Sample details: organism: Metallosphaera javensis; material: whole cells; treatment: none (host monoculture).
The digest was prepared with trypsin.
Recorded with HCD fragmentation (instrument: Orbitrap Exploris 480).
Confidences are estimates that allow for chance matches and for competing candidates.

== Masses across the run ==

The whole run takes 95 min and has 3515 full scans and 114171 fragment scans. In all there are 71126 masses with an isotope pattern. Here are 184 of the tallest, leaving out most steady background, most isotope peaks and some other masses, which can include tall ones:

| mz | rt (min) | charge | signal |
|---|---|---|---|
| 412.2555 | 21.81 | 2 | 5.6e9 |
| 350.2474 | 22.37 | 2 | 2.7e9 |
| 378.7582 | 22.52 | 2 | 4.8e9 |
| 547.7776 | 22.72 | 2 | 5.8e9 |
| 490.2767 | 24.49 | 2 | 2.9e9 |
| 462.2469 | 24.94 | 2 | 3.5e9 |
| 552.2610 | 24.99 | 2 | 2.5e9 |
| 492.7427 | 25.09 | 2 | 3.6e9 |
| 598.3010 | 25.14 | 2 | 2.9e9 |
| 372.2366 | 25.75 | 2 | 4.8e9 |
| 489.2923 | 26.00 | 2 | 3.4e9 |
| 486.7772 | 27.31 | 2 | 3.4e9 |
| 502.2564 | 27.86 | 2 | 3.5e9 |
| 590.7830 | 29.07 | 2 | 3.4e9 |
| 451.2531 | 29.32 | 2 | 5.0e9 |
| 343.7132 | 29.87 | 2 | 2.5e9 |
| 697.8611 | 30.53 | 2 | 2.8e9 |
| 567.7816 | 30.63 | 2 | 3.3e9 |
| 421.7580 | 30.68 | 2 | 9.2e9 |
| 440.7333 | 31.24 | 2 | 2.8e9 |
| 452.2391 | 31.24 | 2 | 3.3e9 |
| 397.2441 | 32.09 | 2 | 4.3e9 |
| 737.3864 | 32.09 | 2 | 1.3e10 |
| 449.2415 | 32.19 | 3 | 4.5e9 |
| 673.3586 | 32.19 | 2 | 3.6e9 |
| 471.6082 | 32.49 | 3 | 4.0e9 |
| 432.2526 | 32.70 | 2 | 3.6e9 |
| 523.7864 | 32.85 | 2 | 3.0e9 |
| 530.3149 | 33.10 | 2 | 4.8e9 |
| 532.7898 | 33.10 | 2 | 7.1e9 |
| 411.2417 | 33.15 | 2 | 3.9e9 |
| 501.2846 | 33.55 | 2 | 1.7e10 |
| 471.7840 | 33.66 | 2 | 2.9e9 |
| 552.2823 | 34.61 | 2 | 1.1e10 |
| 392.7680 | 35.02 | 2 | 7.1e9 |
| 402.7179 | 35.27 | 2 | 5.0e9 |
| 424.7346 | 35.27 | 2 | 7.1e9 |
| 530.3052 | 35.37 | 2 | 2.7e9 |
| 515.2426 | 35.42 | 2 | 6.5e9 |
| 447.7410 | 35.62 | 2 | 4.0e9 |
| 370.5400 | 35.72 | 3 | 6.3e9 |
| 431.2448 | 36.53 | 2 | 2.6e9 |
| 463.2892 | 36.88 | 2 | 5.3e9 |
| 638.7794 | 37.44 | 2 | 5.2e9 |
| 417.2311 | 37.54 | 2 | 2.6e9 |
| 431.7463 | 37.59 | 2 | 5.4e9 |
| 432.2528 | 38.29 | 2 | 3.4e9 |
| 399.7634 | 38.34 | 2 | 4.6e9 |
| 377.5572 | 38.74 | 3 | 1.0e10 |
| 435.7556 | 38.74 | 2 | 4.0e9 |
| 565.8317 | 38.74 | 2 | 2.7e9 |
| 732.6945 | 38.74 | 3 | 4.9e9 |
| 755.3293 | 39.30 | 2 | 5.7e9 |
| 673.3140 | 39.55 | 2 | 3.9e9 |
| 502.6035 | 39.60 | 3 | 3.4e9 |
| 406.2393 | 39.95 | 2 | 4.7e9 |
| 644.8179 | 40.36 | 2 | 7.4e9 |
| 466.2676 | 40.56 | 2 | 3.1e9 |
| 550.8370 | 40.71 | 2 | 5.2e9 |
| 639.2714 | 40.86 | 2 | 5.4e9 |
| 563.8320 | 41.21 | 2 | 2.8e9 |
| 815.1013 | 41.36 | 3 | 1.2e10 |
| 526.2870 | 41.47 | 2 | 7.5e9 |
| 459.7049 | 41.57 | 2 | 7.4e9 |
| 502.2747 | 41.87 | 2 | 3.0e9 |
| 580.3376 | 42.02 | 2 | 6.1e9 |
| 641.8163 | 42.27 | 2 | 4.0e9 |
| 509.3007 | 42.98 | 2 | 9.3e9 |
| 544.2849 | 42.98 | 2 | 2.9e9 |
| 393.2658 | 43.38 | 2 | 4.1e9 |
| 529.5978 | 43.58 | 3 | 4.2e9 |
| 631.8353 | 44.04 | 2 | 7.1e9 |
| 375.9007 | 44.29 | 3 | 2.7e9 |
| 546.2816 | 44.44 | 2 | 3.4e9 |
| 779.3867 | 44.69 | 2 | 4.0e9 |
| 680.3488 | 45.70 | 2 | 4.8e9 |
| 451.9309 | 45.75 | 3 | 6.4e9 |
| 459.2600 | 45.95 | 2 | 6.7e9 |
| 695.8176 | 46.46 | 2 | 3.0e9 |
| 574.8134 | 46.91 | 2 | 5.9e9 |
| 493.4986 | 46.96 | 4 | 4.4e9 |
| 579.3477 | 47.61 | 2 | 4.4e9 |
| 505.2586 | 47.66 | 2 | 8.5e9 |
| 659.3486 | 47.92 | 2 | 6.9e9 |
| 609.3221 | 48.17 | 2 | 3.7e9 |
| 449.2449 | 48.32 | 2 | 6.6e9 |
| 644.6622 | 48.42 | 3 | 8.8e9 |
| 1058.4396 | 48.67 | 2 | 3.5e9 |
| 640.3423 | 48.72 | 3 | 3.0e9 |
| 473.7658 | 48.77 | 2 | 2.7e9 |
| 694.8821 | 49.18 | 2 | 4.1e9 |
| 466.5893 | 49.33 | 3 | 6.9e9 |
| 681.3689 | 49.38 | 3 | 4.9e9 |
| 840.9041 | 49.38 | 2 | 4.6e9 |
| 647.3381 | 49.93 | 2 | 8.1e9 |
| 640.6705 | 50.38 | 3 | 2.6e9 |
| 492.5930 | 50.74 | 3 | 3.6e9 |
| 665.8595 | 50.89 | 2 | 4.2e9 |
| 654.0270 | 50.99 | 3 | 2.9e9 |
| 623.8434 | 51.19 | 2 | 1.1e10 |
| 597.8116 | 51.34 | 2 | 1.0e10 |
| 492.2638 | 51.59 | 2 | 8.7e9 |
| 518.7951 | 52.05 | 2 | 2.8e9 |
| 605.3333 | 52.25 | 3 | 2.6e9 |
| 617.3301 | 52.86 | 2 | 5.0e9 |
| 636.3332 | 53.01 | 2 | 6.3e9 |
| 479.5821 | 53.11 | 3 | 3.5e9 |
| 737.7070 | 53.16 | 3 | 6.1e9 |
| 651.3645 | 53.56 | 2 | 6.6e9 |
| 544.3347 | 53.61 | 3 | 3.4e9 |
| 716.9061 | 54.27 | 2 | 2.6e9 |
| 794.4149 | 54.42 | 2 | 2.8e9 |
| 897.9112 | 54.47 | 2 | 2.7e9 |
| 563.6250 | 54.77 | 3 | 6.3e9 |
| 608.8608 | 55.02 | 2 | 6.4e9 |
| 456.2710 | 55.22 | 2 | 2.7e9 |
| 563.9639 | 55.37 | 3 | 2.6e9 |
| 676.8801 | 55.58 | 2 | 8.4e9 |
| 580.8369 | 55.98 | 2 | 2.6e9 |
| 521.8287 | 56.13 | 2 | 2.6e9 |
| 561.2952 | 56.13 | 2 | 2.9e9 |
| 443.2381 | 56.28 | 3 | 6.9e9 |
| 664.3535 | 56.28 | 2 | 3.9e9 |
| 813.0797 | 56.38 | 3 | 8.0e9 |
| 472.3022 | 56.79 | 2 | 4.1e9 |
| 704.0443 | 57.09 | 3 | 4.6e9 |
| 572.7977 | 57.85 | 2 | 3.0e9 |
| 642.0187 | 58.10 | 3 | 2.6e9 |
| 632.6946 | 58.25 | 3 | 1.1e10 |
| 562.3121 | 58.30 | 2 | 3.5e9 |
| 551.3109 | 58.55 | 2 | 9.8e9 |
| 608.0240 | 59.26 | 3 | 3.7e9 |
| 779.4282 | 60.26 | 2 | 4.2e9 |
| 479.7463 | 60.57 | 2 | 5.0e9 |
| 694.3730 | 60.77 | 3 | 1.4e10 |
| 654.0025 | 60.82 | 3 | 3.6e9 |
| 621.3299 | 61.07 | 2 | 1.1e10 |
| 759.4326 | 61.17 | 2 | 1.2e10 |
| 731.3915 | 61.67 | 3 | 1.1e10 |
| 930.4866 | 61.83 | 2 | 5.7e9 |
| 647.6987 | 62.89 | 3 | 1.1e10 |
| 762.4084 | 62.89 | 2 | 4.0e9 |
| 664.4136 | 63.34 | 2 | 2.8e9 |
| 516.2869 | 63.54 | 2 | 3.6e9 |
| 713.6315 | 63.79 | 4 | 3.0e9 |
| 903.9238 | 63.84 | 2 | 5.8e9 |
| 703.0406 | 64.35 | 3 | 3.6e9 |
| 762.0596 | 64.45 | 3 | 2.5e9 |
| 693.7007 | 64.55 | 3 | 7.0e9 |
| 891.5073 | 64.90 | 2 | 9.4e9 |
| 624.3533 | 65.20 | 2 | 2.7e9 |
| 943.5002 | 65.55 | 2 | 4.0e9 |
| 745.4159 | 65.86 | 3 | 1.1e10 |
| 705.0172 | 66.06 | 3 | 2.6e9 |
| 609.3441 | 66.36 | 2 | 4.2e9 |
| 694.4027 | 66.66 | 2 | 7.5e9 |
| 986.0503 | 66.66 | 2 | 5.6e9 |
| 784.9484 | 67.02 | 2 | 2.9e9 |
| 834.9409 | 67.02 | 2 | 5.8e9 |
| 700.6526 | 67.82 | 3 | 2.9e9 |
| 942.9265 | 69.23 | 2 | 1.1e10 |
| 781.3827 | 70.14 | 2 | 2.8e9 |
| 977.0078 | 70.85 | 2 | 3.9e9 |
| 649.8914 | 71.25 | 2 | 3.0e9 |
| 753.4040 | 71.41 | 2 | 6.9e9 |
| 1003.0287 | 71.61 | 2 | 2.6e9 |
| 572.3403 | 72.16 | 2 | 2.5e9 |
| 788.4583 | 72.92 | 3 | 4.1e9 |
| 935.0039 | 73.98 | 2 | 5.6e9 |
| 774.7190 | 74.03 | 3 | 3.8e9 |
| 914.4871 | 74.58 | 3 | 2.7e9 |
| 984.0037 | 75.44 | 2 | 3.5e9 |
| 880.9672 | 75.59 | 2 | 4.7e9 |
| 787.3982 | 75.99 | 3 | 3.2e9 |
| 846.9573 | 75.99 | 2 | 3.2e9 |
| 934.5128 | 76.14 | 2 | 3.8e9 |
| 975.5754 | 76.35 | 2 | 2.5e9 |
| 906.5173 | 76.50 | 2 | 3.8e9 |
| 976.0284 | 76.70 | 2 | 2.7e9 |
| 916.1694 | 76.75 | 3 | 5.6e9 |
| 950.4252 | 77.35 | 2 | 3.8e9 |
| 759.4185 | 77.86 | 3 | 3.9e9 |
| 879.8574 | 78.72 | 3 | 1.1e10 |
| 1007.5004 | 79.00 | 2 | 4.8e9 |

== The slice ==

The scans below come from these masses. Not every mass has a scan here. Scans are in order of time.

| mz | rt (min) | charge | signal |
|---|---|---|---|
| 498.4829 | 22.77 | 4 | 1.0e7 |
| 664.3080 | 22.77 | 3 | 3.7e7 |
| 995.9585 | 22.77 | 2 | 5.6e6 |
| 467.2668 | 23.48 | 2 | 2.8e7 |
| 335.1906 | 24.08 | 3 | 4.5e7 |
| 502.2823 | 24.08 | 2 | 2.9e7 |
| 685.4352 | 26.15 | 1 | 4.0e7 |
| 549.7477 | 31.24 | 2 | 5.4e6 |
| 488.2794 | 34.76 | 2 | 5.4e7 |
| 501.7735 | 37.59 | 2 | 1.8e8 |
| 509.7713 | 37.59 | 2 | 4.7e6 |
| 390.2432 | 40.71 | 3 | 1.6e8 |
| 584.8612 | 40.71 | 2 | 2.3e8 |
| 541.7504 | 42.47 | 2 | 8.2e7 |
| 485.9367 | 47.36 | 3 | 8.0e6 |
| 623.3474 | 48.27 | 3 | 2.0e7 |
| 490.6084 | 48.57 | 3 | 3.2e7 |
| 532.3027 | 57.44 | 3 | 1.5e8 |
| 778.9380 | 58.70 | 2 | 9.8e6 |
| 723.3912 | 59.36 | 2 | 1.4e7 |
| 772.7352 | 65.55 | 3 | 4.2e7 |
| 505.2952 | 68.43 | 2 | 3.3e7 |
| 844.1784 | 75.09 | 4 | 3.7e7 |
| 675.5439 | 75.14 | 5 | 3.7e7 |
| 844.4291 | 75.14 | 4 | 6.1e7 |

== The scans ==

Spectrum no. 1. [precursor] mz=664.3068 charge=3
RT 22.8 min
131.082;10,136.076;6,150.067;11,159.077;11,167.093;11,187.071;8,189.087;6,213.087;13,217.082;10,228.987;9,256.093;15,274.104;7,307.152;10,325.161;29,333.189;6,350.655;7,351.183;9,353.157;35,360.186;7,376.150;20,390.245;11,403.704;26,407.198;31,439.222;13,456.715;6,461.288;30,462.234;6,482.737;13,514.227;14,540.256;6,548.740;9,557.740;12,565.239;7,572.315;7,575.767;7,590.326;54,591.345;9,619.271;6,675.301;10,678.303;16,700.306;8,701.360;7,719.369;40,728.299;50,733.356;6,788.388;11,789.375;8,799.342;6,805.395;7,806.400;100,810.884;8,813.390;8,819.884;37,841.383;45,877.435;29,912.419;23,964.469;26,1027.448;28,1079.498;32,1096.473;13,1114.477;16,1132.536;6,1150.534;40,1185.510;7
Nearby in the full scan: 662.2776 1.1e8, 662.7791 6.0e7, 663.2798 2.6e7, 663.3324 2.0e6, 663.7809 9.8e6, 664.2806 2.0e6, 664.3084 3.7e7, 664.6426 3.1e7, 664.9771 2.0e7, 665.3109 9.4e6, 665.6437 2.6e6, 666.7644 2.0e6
Identified fragments: 390.245 = y3 +SRK | 461.288 = y4 +A | 590.326 = y5 +E | 719.369 = y6 +E | 360.186 = y6++ | 806.400 = y7 +S | 403.704 = y7++ | 877.435 = y8 +A | 439.222 = y8++ | 964.469 = y9 +S | 482.737 = y9++ | 1079.498 = y10 +D | 540.256 = y10++ | 1150.534 = y11 +A | 575.767 = y11++ | 819.884 = y15++ | 159.077 = b2 +GT | 353.157 = b4 +GH | 565.239 = b6 +PD | 728.299 = b7 +Y | 841.383 = b8 +I | 912.419 = b9 +A | 456.715 = b9++ | 1027.448 = b10 +D | 514.227 = b10++ | 1114.477 = b11 +S | 557.740 = b11++ | 1185.510 = b12 +A | 572.315 = y5-H2O | 701.360 = y6-H2O | 351.183 = y6-H2O++ | 788.388 = y7-H2O | 789.375 = y7-NH3 | 810.884 = y15-H2O++ | 1096.473 = b11-H2O | 548.740 = b11-H2O++ | 131.082 = a2 | 325.161 = a4 | 700.306 = a7 | 813.390 = a8 | 187.071 = int AD | 189.087 = int SE-CO | 213.087 = int PD | 217.082 = int SE | 256.093 = int ADS-H2O | 274.104 = int ADS | 376.150 = int PDY | 675.301 = int PDYIAD | 136.076 = imm. Y
Peptide: GTGHPDYIADSASEEASRK
Estimated confidence: 99%

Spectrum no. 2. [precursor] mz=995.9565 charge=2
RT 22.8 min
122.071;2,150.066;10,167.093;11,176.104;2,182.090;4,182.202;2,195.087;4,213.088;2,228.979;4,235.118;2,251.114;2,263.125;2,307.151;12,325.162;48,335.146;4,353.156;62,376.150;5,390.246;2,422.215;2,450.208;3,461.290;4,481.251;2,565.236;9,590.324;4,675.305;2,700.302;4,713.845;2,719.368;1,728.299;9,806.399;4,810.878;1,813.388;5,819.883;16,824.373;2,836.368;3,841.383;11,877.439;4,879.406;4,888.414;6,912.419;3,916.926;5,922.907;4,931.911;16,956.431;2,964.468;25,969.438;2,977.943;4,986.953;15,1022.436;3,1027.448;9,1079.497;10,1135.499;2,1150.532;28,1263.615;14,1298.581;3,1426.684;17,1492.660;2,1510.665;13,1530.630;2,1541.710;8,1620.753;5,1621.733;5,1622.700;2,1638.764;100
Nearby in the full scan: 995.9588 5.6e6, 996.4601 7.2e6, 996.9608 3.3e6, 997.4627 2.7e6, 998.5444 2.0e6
The same neutral mass as scan 1, in a different charge state and at about the same time. Recurring here: that scan's y5, y6, y7, y8, y9, y10, y11 and y15++.
Identified fragments: 390.246 = y3 +SRK | 590.324 = y5 +EA | 719.368 = y6 +E | 806.399 = y7 +S | 877.439 = y8 +A | 964.468 = y9 +S | 1079.497 = y10 +D | 1150.532 = y11 +A | 1263.615 = y12 +I | 1426.684 = y13 +Y | 713.845 = y13++ | 1541.710 = y14 +D | 1638.764 = y15 +P | 819.883 = y15++ | 888.414 = y16++ +H | 916.926 = y17++ +G | 353.156 = b4 | 450.208 = b5 +P | 565.236 = b6 +D | 728.299 = b7 +Y | 841.383 = b8 +I | 912.419 = b9 +A | 1027.448 = b10 +D | 1530.630 = b15 | 922.907 = b18++ +ASR | 1620.753 = y15-H2O | 1621.733 = y15-NH3 | 810.878 = y15-H2O++ | 879.406 = y16-H2O++ | 335.146 = b4-H2O | 325.162 = a4 | 422.215 = a5 | 700.302 = a7 | 813.388 = a8 | 986.953 = precursor-H2O++ | 167.093 = int GH-CO | 195.087 = int GH | 213.088 = int PD | 235.118 = int HP | 376.150 = int PDY
Peptide: GTGHPDYIADSASEEASRK
Estimated confidence: 99%

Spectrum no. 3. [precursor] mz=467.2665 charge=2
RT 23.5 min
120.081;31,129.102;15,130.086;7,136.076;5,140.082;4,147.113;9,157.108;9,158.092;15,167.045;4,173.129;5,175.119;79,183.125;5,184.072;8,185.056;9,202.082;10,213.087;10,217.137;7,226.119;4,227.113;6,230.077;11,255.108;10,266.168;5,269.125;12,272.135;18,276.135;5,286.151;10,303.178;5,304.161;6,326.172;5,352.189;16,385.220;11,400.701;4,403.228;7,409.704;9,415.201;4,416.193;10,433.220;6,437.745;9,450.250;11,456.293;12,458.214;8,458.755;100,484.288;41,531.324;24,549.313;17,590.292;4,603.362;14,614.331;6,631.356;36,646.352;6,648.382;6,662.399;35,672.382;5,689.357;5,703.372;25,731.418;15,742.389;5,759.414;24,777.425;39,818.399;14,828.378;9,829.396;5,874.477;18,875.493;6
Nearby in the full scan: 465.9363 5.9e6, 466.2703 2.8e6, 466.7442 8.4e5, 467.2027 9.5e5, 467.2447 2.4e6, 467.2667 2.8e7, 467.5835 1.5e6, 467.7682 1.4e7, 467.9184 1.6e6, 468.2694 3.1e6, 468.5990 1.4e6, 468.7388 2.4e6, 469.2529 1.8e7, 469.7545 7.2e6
Identified fragments: 175.119 = y1 +R | 303.178 = y2 +Q | 450.250 = y3 +F | 549.313 = y4 +V | 662.399 = y5 +I | 777.425 = y6 +D | 272.135 = b2 +RD | 385.220 = b3 +I | 484.288 = b4 +V | 631.356 = b5 +F | 759.414 = b6 +Q | 157.108 = y1-H2O | 158.092 = y1-NH3 | 286.151 = y2-NH3 | 433.220 = y3-NH3 | 255.108 = b2-NH3 | 614.331 = b5-NH3 | 742.389 = b6-NH3 | 456.293 = a4 | 603.362 = a5 | 731.418 = a6 | 458.755 = precursor-NH3++ | 276.135 = int FQ | 120.081 = imm. F
Peptide: RDIVFQR
Estimated confidence: 99%

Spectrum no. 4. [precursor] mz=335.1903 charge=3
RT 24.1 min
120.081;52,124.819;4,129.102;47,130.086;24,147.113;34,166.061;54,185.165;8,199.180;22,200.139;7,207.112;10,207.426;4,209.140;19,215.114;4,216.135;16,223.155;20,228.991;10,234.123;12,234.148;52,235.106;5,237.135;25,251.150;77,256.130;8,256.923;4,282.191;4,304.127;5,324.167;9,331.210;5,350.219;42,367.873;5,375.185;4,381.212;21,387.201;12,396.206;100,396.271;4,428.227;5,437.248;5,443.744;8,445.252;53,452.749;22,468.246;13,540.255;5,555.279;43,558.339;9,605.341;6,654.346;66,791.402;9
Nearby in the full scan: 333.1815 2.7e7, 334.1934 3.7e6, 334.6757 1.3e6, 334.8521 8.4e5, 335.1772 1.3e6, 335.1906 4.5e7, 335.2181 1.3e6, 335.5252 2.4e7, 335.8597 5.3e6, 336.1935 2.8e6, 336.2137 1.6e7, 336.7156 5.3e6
Identified fragments: 147.113 = y1 +K | 234.148 = y2 +S | 381.212 = y3 +F | 468.246 = y4 +S | 555.279 = y5 +S | 654.346 = y6 +V | 791.402 = y7 +H | 396.206 = y7++ | 452.749 = y8++ +I | 350.219 = b3 +VIH | 129.102 = y1-H2O | 130.086 = y1-NH3 | 216.135 = y2-H2O | 387.201 = y7-H2O++ | 443.744 = y8-H2O++ | 605.341 = b6-H2O | 185.165 = a2 | 207.112 = int SF-CO | 209.140 = int HV-CO | 223.155 = int IH-CO | 235.106 = int SF | 237.135 = int HV | 251.150 = int IH | 324.167 = int HVS | 437.248 = int IHVS | 120.081 = imm. F
Peptide: VIHVSSFSK
Estimated confidence: 99%

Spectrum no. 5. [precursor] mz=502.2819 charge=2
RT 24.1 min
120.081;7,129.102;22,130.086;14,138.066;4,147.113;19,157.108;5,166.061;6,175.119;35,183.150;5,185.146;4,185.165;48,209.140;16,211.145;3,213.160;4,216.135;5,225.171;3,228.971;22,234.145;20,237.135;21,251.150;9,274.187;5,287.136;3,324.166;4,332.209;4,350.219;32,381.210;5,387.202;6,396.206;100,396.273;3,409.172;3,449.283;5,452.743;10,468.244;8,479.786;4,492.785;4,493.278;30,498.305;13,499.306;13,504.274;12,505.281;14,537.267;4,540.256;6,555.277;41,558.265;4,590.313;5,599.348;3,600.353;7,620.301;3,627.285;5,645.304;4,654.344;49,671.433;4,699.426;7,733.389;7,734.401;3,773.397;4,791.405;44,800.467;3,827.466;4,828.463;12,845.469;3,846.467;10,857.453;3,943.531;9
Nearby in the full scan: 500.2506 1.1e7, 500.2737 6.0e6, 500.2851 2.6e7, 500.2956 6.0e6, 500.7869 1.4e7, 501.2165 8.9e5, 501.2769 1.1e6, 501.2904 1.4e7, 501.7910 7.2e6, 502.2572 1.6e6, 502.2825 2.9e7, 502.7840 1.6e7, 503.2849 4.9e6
Same neutral mass as scan 4, at another charge and at about the same time. The peaks in common include scan 4's y2, y3, y4, y5, y6, y7, y7++ and y8++.
Identified fragments: 147.113 = y1 +K | 234.145 = y2 +S | 381.210 = y3 +F | 468.244 = y4 +S | 555.277 = y5 +S | 654.344 = y6 +V | 791.405 = y7 +H | 396.206 = y7++ | 452.743 = y8++ +I | 213.160 = b2 +VI | 350.219 = b3 +H | 449.283 = b4 +V | 857.453 = b8 | 129.102 = y1-H2O | 130.086 = y1-NH3 | 216.135 = y2-H2O | 537.267 = y5-H2O | 773.397 = y7-H2O | 387.202 = y7-H2O++ | 332.209 = b3-H2O | 185.165 = a2 | 493.278 = precursor-H2O++ | 209.140 = int HV-CO | 237.135 = int HV | 251.150 = int IH | 324.166 = int HVS | 409.172 = int SSFS | 120.081 = imm. F
Peptide: VIHVSSFSK
Estimated confidence: 99%

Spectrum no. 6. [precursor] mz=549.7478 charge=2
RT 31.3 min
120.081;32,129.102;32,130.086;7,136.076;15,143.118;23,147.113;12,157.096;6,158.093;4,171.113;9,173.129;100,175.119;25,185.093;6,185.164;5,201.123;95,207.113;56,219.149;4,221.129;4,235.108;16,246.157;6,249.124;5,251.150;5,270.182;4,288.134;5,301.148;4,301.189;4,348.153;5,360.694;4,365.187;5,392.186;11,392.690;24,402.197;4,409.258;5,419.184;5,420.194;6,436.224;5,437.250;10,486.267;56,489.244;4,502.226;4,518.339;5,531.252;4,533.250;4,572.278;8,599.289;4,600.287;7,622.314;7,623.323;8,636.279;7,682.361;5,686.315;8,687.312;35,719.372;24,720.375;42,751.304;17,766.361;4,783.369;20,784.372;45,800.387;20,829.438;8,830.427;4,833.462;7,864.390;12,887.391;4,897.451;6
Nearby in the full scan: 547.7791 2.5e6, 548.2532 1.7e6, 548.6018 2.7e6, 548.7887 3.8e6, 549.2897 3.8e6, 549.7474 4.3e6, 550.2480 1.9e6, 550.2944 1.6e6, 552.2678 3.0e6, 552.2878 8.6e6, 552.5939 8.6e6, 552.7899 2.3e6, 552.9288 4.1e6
Identified fragments: 175.119 = y1 +R | 246.157 = y2 +A | 489.244 = y4 +NE | 636.279 = y5 +M[+15.9949] | 751.304 = y6 +D | 864.390 = y7 +L | 235.108 = b2 +SF | 158.093 = y1-NH3 | 572.278 = y5-CH4SO | 687.312 = y6-CH4SO | 800.387 = y7-CH4SO | 207.113 = a2 | 120.081 = imm. F
Peptide: SFLDM[+15.9949]NEAR
Estimated confidence: 99%
Looks chimeric with: TVIPSYAM[+15.9949]AK, 2+, precursor 548.79. Ions: 147.113 = y1 | 201.123 = b2 | 365.187 = y3 | 436.224 = y4 | 599.289 = y5 | 686.315 = y6 | 783.369 = y7

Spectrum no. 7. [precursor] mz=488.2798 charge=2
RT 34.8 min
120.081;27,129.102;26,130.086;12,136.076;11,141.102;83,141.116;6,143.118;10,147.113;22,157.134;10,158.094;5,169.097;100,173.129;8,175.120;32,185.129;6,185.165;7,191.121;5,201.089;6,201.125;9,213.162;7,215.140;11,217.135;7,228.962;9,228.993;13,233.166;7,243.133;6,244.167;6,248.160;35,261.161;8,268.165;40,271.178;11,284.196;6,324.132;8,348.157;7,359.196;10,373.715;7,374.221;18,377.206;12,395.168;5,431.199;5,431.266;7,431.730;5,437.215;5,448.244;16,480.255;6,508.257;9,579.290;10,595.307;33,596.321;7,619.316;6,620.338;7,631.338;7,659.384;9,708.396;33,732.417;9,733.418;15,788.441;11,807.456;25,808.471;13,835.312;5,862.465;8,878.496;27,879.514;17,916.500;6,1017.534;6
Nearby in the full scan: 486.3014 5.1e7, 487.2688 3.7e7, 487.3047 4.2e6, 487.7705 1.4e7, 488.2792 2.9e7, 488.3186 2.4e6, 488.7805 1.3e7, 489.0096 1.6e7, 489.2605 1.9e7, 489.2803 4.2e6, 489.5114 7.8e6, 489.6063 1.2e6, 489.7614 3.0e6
Identified fragments: 147.113 = y1 +K | 248.160 = y2 +T | 377.206 = y3 +E | 448.244 = y4 +A | 595.307 = y5 +F | 708.396 = y6 +I | 807.456 = y7 +V | 878.496 = y8 +A | 169.097 = b2 +PA | 268.165 = b3 +V | 129.102 = y1-H2O | 130.086 = y1-NH3 | 359.196 = y3-H2O | 141.102 = a2 | 185.165 = int VI-CO | 201.089 = int AE | 213.162 = int VI | 233.166 = int IF-CO | 261.161 = int IF | 284.196 = int AVI | 348.157 = int FAE | 431.266 = int AVIF | 120.081 = imm. F
Peptide: PAVIFAETK
Estimated confidence: 99%

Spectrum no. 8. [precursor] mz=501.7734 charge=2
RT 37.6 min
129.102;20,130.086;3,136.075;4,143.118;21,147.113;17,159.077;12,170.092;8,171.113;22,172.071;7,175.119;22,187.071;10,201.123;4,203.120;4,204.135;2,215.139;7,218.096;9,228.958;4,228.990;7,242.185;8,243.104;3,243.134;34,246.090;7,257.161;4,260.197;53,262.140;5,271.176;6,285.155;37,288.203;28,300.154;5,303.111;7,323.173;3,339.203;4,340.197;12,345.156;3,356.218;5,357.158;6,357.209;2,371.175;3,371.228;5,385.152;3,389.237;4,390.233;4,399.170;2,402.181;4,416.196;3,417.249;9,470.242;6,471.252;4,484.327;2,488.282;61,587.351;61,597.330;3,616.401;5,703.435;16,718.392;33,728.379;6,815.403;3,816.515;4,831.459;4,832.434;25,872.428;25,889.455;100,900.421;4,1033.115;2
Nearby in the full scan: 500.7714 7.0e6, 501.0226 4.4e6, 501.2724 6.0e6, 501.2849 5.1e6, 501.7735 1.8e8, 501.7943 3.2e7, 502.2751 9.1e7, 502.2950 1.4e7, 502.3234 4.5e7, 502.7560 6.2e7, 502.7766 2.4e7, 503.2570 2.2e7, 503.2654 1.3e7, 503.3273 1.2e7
Identified fragments: 175.119 = y1 +R | 288.203 = y2 +L | 417.249 = y3 +E | 488.282 = y4 +A | 587.351 = y5 +V | 718.392 = y6 +M | 832.434 = y7 +N | 889.455 = y8 +G | 171.113 = b2 +IG | 285.155 = b3 +N | 416.196 = b4 +M | 271.176 = y2-NH3 | 471.252 = y4-NH3 | 815.403 = y7-NH3 | 872.428 = y8-NH3 | 399.170 = b4-NH3 | 143.118 = a2 | 257.161 = a3 | 172.071 = int GN | 215.139 = int EL-CO | 218.096 = int NM-CO | 243.134 = int EL | 246.090 = int NM | 300.154 = int VAE | 303.111 = int GNM | 345.156 = int NMV | 402.181 = int GNMV
Peptide: IGNMVAELR
Estimated confidence: 99%

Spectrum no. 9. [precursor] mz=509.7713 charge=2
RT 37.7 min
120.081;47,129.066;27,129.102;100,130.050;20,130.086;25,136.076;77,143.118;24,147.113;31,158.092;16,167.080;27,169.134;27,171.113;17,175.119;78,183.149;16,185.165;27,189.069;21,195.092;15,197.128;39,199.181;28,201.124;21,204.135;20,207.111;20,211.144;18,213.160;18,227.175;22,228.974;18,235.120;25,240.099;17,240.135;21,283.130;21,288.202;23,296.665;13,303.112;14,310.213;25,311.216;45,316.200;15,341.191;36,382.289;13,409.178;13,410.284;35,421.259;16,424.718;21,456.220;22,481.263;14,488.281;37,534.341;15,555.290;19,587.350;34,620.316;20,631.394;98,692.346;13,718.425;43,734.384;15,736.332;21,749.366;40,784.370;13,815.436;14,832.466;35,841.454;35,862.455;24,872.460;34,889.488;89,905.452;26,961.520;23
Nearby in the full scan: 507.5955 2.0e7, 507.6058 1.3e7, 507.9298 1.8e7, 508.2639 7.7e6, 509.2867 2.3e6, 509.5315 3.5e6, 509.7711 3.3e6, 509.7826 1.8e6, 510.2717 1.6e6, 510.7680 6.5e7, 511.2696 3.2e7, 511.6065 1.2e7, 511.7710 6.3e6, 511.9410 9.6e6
Against scan 8, this peptide measures about 16.00 Da heavier. The peaks in common include scan 8's b2, y1, y2, y4 and y5. Moved by the same mass: that scan's y6 to 734.384, y8 to 905.452.
Identified fragments: 175.119 = y1 +R | 288.202 = y2 +L | 488.281 = y4 +AE | 587.350 = y5 +V | 734.384 = y6 +M[+15.9949] | 424.718 = y7++ +N | 905.452 = y8 +G | 171.113 = b2 +IG | 158.092 = y1-NH3 | 841.454 = y8-CH4SO | 143.118 = a2
Peptide: IGNM[+15.9949]VAELR
Estimated confidence: 99%
Looks chimeric with: MGNSPLFVR, 2+, precursor 510.77. Ions: 189.069 = b2 | 303.112 = b3 | 534.341 = y4 | 631.394 = y5 | 718.425 = y6 | 832.466 = y7 | 889.488 = y8

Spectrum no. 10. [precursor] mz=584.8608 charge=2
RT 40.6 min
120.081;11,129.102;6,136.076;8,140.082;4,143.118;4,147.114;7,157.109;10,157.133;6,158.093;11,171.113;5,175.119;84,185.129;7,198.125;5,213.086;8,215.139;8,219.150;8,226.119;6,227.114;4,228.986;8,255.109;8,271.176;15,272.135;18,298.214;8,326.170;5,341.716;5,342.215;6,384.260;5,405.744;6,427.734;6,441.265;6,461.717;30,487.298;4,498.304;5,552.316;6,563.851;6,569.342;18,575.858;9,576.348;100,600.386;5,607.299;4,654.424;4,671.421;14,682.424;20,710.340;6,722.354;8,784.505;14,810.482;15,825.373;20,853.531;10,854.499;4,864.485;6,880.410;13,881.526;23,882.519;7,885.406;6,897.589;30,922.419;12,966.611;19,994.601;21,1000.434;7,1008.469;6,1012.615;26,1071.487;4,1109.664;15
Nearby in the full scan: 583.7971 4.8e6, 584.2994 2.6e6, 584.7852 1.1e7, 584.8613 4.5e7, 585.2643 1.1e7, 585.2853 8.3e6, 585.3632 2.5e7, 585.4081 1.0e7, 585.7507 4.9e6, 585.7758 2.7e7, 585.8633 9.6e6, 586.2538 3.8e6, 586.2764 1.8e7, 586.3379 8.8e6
Identified fragments: 175.119 = y1 +R | 487.298 = y4 +QAI | 600.386 = y5 +I | 671.421 = y6 +A | 784.505 = y7 +L | 897.589 = y8 +L | 1012.615 = y9 +D | 272.135 = b2 +RD | 498.304 = b4 +LL | 569.342 = b5 +A | 682.424 = b6 +I | 341.716 = b6++ | 810.482 = b7 +Q | 405.744 = b7++ | 881.526 = b8 +A | 441.265 = b8++ | 994.601 = b9 +I | 157.109 = y1-H2O | 158.093 = y1-NH3 | 271.176 = y2-NH3 | 342.215 = y3-NH3 | 255.109 = b2-NH3 | 552.316 = b5-NH3 | 864.485 = b8-NH3 | 853.531 = a8 | 966.611 = a9 | 575.858 = precursor-H2O++ | 576.348 = precursor-NH3++ | 157.133 = int LA-CO | 185.129 = int LA | 298.214 = int LLA
Peptide: RDLLAIQAIR
Estimated confidence: 99%

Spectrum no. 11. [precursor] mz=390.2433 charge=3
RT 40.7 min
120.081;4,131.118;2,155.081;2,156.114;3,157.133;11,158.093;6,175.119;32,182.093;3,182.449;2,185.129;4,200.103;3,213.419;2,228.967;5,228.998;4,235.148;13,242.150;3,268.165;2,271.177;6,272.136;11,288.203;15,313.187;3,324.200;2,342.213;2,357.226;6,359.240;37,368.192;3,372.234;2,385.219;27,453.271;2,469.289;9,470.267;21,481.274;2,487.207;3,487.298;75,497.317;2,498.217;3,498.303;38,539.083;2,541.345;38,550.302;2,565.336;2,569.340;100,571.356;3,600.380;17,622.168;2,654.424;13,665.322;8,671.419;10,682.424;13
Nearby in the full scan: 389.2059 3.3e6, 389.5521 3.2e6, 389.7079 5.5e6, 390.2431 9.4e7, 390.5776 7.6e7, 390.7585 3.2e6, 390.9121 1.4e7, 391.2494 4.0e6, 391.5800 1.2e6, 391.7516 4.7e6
The same neutral mass as scan 10, at another charge and at about the same time. Shared peaks include scan 10's b2, b4, b5, b6, y1, y4, y5 and y6.
Identified fragments: 175.119 = y1 +R | 288.203 = y2 +I | 359.240 = y3 +A | 487.298 = y4 +Q | 600.380 = y5 +I | 671.419 = y6 +A | 272.136 = b2 +RD | 385.219 = b3 +L | 498.303 = b4 +L | 569.340 = b5 +A | 682.424 = b6 +I | 158.093 = y1-NH3 | 271.177 = y2-NH3 | 342.213 = y3-NH3 | 469.289 = y4-H2O | 470.267 = y4-NH3 | 368.192 = b3-NH3 | 481.274 = b4-NH3 | 357.226 = a3 | 541.345 = a5 | 157.133 = int LA-CO | 185.129 = int LA | 200.103 = int QA | 242.150 = int IQ | 313.187 = int AIQ
Peptide: RDLLAIQAIR
Estimated confidence: 99%

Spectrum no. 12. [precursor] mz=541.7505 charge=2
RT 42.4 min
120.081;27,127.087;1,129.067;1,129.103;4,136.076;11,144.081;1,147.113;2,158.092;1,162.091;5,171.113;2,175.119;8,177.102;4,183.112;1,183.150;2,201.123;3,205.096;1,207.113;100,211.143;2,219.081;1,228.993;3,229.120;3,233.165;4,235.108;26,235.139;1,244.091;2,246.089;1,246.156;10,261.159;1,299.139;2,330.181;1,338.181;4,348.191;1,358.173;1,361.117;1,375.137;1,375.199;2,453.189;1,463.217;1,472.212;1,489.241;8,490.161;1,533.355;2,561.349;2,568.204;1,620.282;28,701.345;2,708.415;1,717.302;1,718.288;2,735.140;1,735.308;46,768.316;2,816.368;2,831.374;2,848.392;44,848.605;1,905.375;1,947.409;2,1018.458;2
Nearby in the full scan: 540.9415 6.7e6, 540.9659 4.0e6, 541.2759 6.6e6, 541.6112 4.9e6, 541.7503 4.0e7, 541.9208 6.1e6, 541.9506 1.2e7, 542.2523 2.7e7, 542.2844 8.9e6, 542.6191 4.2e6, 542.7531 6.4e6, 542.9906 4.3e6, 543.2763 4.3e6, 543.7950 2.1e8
Compared with scan 6, this peptide measures about 15.99 Da lighter. The peaks in common include scan 6's b2, y1, y2 and y4. Moved by the same mass: scan 6's y5 to 620.282, y6 to 735.308, y7 to 848.392.
Identified fragments: 175.119 = y1 +R | 246.156 = y2 +A | 375.199 = y3 +E | 489.241 = y4 +N | 620.282 = y5 +M | 735.308 = y6 +D | 848.392 = y7 +L | 235.108 = b2 +SF | 348.191 = b3 +L | 463.217 = b4 +D | 158.092 = y1-NH3 | 358.173 = y3-NH3 | 472.212 = y4-NH3 | 717.302 = y6-H2O | 718.288 = y6-NH3 | 831.374 = y7-NH3 | 330.181 = b3-H2O | 207.113 = a2 | 201.123 = int LD-CO | 229.120 = int LD | 233.165 = int FL-CO | 244.091 = int NE | 246.089 = int MN | 261.159 = int FL | 361.117 = int DMN | 490.161 = int DMNE | 120.081 = imm. F
Peptide: SFLDMNEAR
Estimated confidence: 99%

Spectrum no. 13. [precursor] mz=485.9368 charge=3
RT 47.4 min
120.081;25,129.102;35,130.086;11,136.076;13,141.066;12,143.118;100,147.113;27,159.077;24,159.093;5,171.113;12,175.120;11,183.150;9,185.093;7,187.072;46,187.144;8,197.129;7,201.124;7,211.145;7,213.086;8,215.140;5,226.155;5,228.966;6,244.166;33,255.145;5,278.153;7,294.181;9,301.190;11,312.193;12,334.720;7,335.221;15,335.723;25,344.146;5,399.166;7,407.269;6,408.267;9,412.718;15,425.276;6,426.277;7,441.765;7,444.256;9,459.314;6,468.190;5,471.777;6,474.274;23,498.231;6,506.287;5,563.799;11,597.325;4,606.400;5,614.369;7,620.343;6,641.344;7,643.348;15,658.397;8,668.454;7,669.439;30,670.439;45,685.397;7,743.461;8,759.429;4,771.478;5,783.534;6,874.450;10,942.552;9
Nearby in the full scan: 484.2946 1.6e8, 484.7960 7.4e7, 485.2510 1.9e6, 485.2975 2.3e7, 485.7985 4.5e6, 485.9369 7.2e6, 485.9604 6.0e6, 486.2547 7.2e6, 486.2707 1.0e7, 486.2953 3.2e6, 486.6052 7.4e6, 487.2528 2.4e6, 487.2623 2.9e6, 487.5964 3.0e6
Identified fragments: 147.113 = y1 +K | 606.400 = y5 | 743.461 = y6 +H | 942.552 = y8 +AQ | 471.777 = y8++ | 643.348 = y11++ +DDI | 171.113 = b2 +GI | 129.102 = y1-H2O | 130.086 = y1-NH3 | 143.118 = a2 | 344.146 = int IDD | 120.081 = imm. F
Peptide: GIDDIAQHFLAKK
Estimated confidence: 90%
Looks chimeric with: KPIVGYIAGLTAPR, 3+, precursor 485.96. Ions: 175.120 = y1 | 226.155 = b2 | 444.256 = y4 | 658.397 = b6 | 685.397 = y7 | 771.478 = b7

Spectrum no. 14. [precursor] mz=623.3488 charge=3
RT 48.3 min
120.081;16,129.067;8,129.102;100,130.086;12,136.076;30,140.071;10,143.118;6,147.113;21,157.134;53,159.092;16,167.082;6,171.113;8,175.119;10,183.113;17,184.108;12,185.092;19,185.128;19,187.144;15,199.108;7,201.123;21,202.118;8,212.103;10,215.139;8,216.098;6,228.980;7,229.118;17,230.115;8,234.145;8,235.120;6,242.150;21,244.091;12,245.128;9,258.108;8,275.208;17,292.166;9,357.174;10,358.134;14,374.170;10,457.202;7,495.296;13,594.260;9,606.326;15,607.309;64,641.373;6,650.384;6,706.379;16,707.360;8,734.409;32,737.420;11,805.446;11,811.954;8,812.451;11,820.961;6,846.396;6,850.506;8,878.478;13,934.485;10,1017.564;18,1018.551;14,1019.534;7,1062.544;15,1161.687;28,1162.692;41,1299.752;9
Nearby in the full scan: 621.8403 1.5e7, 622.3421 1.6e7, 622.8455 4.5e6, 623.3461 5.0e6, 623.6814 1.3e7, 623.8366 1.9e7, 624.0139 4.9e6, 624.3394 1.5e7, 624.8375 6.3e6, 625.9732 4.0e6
Identified fragments: 147.113 = y1 +K | 275.208 = y2 +K | 495.296 = y4 +GY | 737.420 = y6 +IE | 850.506 = y7 +I | 1161.687 = y10 +PTI | 229.118 = b2 +LD | 357.174 = b3 +Q | 129.102 = y1-H2O | 130.086 = y1-NH3 | 606.326 = y5-H2O | 607.309 = y5-NH3 | 811.954 = y14-NH3++ | 201.123 = a2 | 358.134 = int DQN | 457.202 = int DQNV | 136.076 = imm. Y | 812.451 = y14-NH3++ isotope
Peptide: LDQNVHPTIIIEGYKK
Estimated confidence: 99%

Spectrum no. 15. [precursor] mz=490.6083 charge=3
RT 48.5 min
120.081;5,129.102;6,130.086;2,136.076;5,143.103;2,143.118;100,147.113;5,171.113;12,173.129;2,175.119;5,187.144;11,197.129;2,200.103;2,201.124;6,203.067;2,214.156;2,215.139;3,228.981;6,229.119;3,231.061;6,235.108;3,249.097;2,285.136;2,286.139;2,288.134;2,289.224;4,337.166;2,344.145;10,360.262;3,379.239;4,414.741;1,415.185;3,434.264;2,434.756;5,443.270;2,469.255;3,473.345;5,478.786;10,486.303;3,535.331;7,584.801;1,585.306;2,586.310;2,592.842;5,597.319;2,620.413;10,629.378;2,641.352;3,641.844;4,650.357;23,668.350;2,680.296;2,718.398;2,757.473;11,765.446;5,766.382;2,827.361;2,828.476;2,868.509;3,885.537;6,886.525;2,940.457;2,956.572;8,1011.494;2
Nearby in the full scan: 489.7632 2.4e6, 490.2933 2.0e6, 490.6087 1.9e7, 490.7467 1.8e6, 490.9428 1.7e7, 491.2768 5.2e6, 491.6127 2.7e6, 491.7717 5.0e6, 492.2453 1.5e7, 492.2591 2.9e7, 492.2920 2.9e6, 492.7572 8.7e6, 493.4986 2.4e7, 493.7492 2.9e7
Against scan 13, the neutral mass is about 14.01 Da heavier. Recurring here: that scan's b2 and y1. Moved by the same mass, divided by the ion's charge: scan 13's y5 to 620.413, y6 to 757.473, y8 to 956.572, y8++ to 478.786, y11++ to 650.357.
Identified fragments: 147.113 = y1 +K | 289.224 = y2 +K[+14.0157] | 360.262 = y3 +A | 473.345 = y4 +L | 620.413 = y5 +F | 757.473 = y6 +H | 379.239 = y6++ | 885.537 = y7 +Q | 443.270 = y7++ | 956.572 = y8 +A | 478.786 = y8++ | 535.331 = y9++ +I | 592.842 = y10++ +D | 650.357 = y11++ +D | 171.113 = b2 +GI | 286.139 = b3 +D | 129.102 = y1-H2O | 130.086 = y1-NH3 | 868.509 = y7-NH3 | 434.756 = y7-NH3++ | 641.352 = y11-H2O++ | 641.844 = y11-NH3++ | 143.118 = a2 | 200.103 = int AQ | 201.124 = int ID-CO | 203.067 = int DD-CO | 214.156 = int AK[+14.0157] | 229.119 = int ID | 231.061 = int DD | 285.136 = int HF | 344.145 = int IDD | 415.185 = int DDIA | 469.255 = int HFLA | 120.081 = imm. F
Peptide: GIDDIAQHFLAK[+14.0157]K
Estimated confidence: 90%

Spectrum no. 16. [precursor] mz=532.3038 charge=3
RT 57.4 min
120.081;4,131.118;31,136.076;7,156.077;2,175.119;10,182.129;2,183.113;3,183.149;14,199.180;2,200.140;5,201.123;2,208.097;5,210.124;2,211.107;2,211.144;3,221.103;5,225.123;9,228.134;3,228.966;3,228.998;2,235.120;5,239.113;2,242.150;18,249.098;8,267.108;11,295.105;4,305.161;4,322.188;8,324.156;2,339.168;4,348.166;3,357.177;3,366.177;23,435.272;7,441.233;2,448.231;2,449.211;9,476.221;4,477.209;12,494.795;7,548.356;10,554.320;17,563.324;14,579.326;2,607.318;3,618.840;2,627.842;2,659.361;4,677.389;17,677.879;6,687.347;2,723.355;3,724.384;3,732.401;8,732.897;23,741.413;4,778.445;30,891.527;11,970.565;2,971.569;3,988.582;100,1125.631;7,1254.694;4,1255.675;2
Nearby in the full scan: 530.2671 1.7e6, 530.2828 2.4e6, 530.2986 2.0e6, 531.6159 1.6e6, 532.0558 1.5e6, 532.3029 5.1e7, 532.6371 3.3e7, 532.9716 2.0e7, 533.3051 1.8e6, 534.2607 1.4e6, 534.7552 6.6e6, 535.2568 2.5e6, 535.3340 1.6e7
Identified fragments: 175.119 = y1 +R | 322.188 = y2 +F | 435.272 = y3 +I | 548.356 = y4 +L | 891.527 = y7 +VTE[+14.0157] | 988.582 = y8 +P | 494.795 = y8++ | 1125.631 = y9 +H | 563.324 = y9++ | 1254.694 = y10 +E | 627.842 = y10++ | 677.389 = y11++ +V | 741.413 = y12++ +Q | 242.150 = b2 +LQ | 607.318 = b5 +VEH | 305.161 = y2-NH3 | 970.565 = y8-H2O | 971.569 = y8-NH3 | 554.320 = y9-H2O++ | 618.840 = y10-H2O++ | 732.401 = y12-H2O++ | 732.897 = y12-NH3++ | 225.123 = b2-NH3 | 687.347 = b6-NH3 | 579.326 = a5 | 183.113 = int VT-H2O | 200.140 = int QV-CO | 201.123 = int VT | 228.134 = int QV | 235.120 = int HP | 239.113 = int EH-CO | 249.098 = int EH-H2O | 267.108 = int EH | 339.168 = int QVE-H2O | 348.166 = int VEH-H2O | 357.177 = int QVE | 366.177 = int VEH | 441.233 = int PVTE[+14.0157] | 120.081 = imm. F
Peptide: LQVEHPVTE[+14.0157]LIFR
Estimated confidence: 25%

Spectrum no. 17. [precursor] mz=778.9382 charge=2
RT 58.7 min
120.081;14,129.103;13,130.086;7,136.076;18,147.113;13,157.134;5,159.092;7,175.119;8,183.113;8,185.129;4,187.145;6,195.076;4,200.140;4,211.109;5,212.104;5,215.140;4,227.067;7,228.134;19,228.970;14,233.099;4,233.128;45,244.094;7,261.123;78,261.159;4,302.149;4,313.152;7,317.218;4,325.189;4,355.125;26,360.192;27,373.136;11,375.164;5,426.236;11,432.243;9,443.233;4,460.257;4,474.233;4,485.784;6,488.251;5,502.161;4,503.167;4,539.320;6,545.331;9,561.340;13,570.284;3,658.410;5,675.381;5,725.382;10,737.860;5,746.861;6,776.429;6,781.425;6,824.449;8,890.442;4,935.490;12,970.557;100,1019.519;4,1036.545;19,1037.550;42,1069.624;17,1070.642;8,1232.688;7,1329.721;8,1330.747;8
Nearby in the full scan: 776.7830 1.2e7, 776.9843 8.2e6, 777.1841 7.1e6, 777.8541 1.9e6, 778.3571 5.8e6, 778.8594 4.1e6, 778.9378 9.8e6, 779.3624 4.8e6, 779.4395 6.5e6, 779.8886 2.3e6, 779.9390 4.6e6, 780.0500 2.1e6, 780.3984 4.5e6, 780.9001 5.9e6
Identified fragments: 147.113 = y1 +K | 432.243 = y4 +GEV | 545.331 = y5 +I | 658.410 = y6 +I | 970.557 = y9 +PSQ | 485.784 = y9++ | 1069.624 = y10 +V | 1232.688 = y11 +Y | 228.134 = b2 +LN | 325.189 = b3 +P | 488.251 = b4 +Y | 129.103 = y1-H2O | 130.086 = y1-NH3 | 211.109 = b2-NH3 | 570.284 = b5-NH3 | 200.140 = a2 | 460.257 = a4 | 313.152 = int PSQ | 360.192 = int PYV | 375.164 = int NPY | 426.236 = int PSQI | 474.233 = int NPYV | 539.320 = int PSQII | 136.076 = imm. Y
Peptide: LNPYVPSQIIGEVK
Estimated confidence: 99%

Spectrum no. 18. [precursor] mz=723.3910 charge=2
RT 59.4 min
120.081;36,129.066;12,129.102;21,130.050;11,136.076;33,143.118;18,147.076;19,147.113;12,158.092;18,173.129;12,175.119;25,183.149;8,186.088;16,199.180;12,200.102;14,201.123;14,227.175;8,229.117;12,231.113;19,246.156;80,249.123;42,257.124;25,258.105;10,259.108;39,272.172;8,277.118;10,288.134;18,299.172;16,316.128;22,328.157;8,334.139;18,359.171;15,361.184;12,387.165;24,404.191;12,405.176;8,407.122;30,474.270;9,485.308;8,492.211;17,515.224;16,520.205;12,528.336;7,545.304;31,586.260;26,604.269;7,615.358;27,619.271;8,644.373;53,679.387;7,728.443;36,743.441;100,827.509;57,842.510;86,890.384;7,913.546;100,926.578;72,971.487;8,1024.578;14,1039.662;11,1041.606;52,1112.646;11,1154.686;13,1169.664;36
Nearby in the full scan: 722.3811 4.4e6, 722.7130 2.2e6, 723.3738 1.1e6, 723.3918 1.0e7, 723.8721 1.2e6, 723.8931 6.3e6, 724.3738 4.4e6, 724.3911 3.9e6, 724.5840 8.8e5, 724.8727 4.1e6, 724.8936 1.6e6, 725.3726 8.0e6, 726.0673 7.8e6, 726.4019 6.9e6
Identified fragments: 175.119 = y1 +R | 272.172 = y2 +P | 615.358 = y6 | 728.443 = y7 +I | 827.509 = y8 +V | 926.578 = y9 +V | 1039.662 = y10 +I | 1154.686 = y11 +D | 407.122 = b4 | 520.205 = b5 +I | 619.271 = b6 +V | 158.092 = y1-NH3 | 971.487 = b10-H2O | 492.211 = a5
Peptide: SGM[+15.9949]DIVVISAGKPR
Estimated confidence: 99%

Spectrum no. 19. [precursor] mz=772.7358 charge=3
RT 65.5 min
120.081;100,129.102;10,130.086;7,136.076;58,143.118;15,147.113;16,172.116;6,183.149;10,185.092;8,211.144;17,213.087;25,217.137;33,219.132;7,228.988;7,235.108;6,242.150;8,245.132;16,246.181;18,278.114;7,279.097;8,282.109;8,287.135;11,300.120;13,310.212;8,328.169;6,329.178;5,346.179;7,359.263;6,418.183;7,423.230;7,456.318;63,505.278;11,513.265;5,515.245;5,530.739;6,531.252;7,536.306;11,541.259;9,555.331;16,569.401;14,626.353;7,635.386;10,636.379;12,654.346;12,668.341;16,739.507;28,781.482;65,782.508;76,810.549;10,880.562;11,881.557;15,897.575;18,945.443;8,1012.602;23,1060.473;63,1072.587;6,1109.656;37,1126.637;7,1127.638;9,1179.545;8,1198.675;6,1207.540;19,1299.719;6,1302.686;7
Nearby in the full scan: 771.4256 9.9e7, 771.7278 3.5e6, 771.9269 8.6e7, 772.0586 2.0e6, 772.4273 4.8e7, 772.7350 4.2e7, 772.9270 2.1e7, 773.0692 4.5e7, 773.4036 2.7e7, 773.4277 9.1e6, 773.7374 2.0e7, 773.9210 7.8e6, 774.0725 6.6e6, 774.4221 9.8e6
Identified fragments: 147.113 = y1 +K | 246.181 = y2 +V | 359.263 = y3 +L | 456.318 = y4 +P | 569.401 = y5 +L | 739.507 = y7 +GL | 810.549 = y8 +A | 897.575 = y9 +S | 1012.602 = y10 +D | 1109.656 = y11 +P | 555.331 = y11++ | 235.108 = b2 +FS | 505.278 = b5 +K[+14.0157]GA | 668.341 = b6 +Y | 945.443 = b8 +NY | 1060.473 = b9 +D | 530.739 = b9++ | 1207.540 = b10 +F | 129.102 = y1-H2O | 130.086 = y1-NH3 | 1179.545 = a10 | 183.149 = int LP-CO | 185.092 = int PD-CO | 211.144 = int LP | 213.087 = int PD | 242.150 = int AGL | 278.114 = int YN | 279.097 = int YD | 282.109 = int PDS-H2O | 300.120 = int PDS | 310.212 = int PLV | 541.259 = int PDSAGL | 120.081 = imm. F | 136.076 = imm. Y
Peptide: FSK[+14.0157]GAYNYDFPDSAGLLPLVK
Estimated confidence: 85%

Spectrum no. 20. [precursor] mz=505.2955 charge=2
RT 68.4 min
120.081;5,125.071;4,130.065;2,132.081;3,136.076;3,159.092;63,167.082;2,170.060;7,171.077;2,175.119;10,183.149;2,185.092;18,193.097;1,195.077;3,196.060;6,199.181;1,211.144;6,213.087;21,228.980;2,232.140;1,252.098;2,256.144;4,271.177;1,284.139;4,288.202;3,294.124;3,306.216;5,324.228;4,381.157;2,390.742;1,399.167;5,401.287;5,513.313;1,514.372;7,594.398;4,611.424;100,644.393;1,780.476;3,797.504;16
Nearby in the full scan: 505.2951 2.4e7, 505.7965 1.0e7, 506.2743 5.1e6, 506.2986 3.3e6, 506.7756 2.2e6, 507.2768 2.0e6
Identified fragments: 175.119 = y1 +R | 288.202 = y2 +L | 401.287 = y3 +I | 514.372 = y4 +L | 611.424 = y5 +P | 306.216 = y5++ | 797.504 = y6 +W | 213.087 = b2 +DP | 399.167 = b3 +W | 271.177 = y2-NH3 | 594.398 = y5-NH3 | 780.476 = y6-NH3 | 390.742 = y6-NH3++ | 195.077 = b2-H2O | 381.157 = b3-H2O | 185.092 = a2 | 183.149 = int PL-CO | 211.144 = int PL | 256.144 = int PW-CO | 284.139 = int PW | 324.228 = int PLI | 159.092 = imm. W
Peptide: DPWPLILR
Estimated confidence: 99%

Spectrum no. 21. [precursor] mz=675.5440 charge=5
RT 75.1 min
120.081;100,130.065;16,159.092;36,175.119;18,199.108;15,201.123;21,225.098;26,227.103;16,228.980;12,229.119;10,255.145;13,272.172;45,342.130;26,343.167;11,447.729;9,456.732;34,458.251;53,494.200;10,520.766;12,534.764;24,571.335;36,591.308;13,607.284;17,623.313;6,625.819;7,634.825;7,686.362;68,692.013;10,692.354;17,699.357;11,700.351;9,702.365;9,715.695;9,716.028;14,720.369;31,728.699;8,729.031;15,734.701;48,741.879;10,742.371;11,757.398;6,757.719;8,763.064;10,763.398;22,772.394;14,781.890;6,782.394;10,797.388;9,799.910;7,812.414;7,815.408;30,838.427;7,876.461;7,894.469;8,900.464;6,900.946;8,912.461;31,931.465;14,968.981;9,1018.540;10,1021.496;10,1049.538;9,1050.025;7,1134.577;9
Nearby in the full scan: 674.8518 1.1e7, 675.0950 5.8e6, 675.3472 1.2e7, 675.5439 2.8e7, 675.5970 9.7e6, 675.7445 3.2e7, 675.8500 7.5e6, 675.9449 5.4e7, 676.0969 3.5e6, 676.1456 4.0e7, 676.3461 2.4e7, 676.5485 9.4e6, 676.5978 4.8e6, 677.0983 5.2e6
Identified fragments: 175.119 = y1 +R | 272.172 = y2 +P | 458.251 = y3 +W | 571.335 = y4 +L | 686.362 = y5 +N[+0.9840] | 815.408 = y6 +E | 912.461 = y7 +P | 456.732 = y7++ | 225.098 = b2 +HS | 494.200 = b5 +GPD | 607.284 = b6 +L | 720.369 = b7 +I | 931.465 = b9 +PN | 534.764 = b10++ +H | 591.308 = b11++ +L | 634.825 = b12++ +S | 781.890 = b14++ +FF | 838.427 = b15++ +I | 968.981 = b17++ +FN | 692.013 = b18+++ +H | 715.695 = b19+++ +A | 734.701 = b20+++ +G | 772.394 = b21+++ +I | 255.145 = y2-NH3 | 797.388 = y6-H2O | 447.729 = y7-H2O++ | 702.365 = b7-H2O | 625.819 = b12-H2O++ | 699.357 = b13-H2O++ | 199.108 = int PE-CO | 201.123 = int LS | 227.103 = int PE | 229.119 = int DL | 342.130 = int PEN[+0.9840] | 120.081 = imm. F | 159.092 = imm. W | 692.354 = b18+++ isotope | 716.028 = b19+++ isotope | 782.394 = b14++ isotope
Peptide: HSGPDLIPNHLSFFIFNHAGIFPEN[+0.9840]LWPR
Estimated confidence: 99%

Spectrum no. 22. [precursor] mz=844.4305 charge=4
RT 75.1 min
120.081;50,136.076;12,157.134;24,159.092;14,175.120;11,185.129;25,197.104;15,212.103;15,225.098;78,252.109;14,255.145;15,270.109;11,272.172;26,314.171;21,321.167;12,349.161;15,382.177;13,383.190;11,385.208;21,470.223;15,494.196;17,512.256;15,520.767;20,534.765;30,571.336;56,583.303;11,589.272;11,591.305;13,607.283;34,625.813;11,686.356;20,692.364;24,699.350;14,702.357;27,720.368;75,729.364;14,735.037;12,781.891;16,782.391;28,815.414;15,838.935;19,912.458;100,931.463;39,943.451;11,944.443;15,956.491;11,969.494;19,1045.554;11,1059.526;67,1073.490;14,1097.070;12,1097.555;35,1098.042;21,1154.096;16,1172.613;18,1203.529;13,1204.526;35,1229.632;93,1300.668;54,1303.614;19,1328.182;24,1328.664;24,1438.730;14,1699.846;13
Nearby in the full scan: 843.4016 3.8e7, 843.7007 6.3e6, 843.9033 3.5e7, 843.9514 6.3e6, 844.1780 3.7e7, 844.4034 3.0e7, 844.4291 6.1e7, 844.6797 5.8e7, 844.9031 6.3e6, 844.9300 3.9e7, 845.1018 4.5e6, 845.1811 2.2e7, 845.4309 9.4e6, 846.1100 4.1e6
Identified fragments: 175.120 = y1 +R | 272.172 = y2 +P | 571.336 = y4 +LW | 686.356 = y5 +N[+0.9840] | 912.458 = y7 +PE | 1059.526 = y8 +F | 1172.613 = y9 +I | 1229.632 = y10 +G | 1300.668 = y11 +A | 225.098 = b2 +HS | 494.196 = b5 +GPD | 607.283 = b6 +L | 720.368 = b7 +I | 931.463 = b9 +PN | 534.765 = b10++ +H | 591.305 = b11++ +L | 781.891 = b14++ +SFF | 255.145 = y2-NH3 | 589.272 = b6-H2O | 702.357 = b7-H2O | 625.813 = b12-H2O++ | 699.350 = b13-H2O++ | 197.104 = a2 | 212.103 = int PN | 252.109 = int NH | 270.109 = int GPD | 349.161 = int PNH | 382.177 = int SFF | 383.190 = int GPDL | 120.081 = imm. F | 159.092 = imm. W | 782.391 = b14++ isotope
Peptide: HSGPDLIPNHLSFFIFNHAGIFPEN[+0.9840]LWPR isolated at M+1
Estimated confidence: 90%

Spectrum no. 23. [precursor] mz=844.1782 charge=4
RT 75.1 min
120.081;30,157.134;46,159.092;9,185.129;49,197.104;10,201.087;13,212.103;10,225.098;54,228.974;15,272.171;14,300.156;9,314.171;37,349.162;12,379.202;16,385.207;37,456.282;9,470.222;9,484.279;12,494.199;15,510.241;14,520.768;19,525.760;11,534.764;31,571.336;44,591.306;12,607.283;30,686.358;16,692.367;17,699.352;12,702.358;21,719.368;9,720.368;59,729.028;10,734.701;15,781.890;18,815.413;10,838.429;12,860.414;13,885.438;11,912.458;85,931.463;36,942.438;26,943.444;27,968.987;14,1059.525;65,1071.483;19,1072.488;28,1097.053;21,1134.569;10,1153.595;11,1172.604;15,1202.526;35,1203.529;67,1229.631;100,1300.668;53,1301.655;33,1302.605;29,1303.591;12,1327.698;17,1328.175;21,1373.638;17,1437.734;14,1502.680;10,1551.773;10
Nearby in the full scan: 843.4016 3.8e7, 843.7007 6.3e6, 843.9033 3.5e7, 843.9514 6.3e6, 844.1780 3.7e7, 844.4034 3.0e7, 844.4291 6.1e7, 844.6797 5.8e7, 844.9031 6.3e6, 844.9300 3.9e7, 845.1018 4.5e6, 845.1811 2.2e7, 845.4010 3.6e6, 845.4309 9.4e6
The same neutral mass as scan 21, at another charge and at about the same time. Recurring here: scan 21's b14++, b15++, b17++, b20+++, y2, y4, y5 and y7.
Identified fragments: 272.171 = y2 +PR | 571.336 = y4 +LW | 686.358 = y5 +N[+0.9840] | 912.458 = y7 +PE | 1059.525 = y8 +F | 1172.604 = y9 +I | 1229.631 = y10 +G | 1300.668 = y11 +A | 1437.734 = y12 +H | 719.368 = y12++ | 1551.773 = y13 +N | 1097.053 = y18++ | 1153.595 = y19++ +L | 225.098 = b2 +HS | 494.199 = b5 +GPD | 607.283 = b6 +L | 720.368 = b7 +I | 931.463 = b9 +PN | 534.764 = b10++ +H | 591.306 = b11++ +L | 781.890 = b14++ +SFF | 838.429 = b15++ +I | 968.987 = b17++ +FN | 734.701 = b20+++ +HAG | 702.358 = b7-H2O | 525.760 = b10-H2O++ | 699.352 = b13-H2O++ | 197.104 = a2 | 212.103 = int PN | 349.162 = int PNH | 120.081 = imm. F | 159.092 = imm. W
Peptide: HSGPDLIPNHLSFFIFNHAGIFPEN[+0.9840]LWPR
Estimated confidence: 99%

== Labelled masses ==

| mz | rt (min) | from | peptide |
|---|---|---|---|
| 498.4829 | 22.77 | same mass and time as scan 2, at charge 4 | GTGHPDYIADSASEEASRK |
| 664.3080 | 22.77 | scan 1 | GTGHPDYIADSASEEASRK |
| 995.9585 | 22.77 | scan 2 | GTGHPDYIADSASEEASRK |
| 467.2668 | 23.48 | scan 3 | RDIVFQR |
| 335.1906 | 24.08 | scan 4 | VIHVSSFSK |
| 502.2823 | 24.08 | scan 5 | VIHVSSFSK |
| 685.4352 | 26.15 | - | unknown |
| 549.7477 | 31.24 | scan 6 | SFLDM[+15.9949]NEAR |
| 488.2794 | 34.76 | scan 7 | PAVIFAETK |
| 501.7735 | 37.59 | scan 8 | IGNMVAELR |
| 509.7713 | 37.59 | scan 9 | IGNM[+15.9949]VAELR |
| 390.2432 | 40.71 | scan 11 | RDLLAIQAIR |
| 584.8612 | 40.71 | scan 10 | RDLLAIQAIR |
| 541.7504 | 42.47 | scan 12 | SFLDMNEAR |
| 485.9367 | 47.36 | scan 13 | GIDDIAQHFLAKK |
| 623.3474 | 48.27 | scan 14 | LDQNVHPTIIIEGYKK |
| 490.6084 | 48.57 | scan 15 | GIDDIAQHFLAK[+14.0157]K |
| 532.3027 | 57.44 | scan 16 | LQVEHPVTE[+14.0157]LIFR (only a guess) |
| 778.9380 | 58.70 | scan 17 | LNPYVPSQIIGEVK |
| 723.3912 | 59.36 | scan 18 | SGM[+15.9949]DIVVISAGKPR |
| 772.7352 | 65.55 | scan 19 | FSK[+14.0157]GAYNYDFPDSAGLLPLVK |
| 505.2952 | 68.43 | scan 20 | DPWPLILR |
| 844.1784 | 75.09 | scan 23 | HSGPDLIPNHLSFFIFNHAGIFPEN[+0.9840]LWPR |
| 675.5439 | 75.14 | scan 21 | HSGPDLIPNHLSFFIFNHAGIFPEN[+0.9840]LWPR |
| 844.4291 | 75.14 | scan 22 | HSGPDLIPNHLSFFIFNHAGIFPEN[+0.9840]LWPR isolated at M+1 |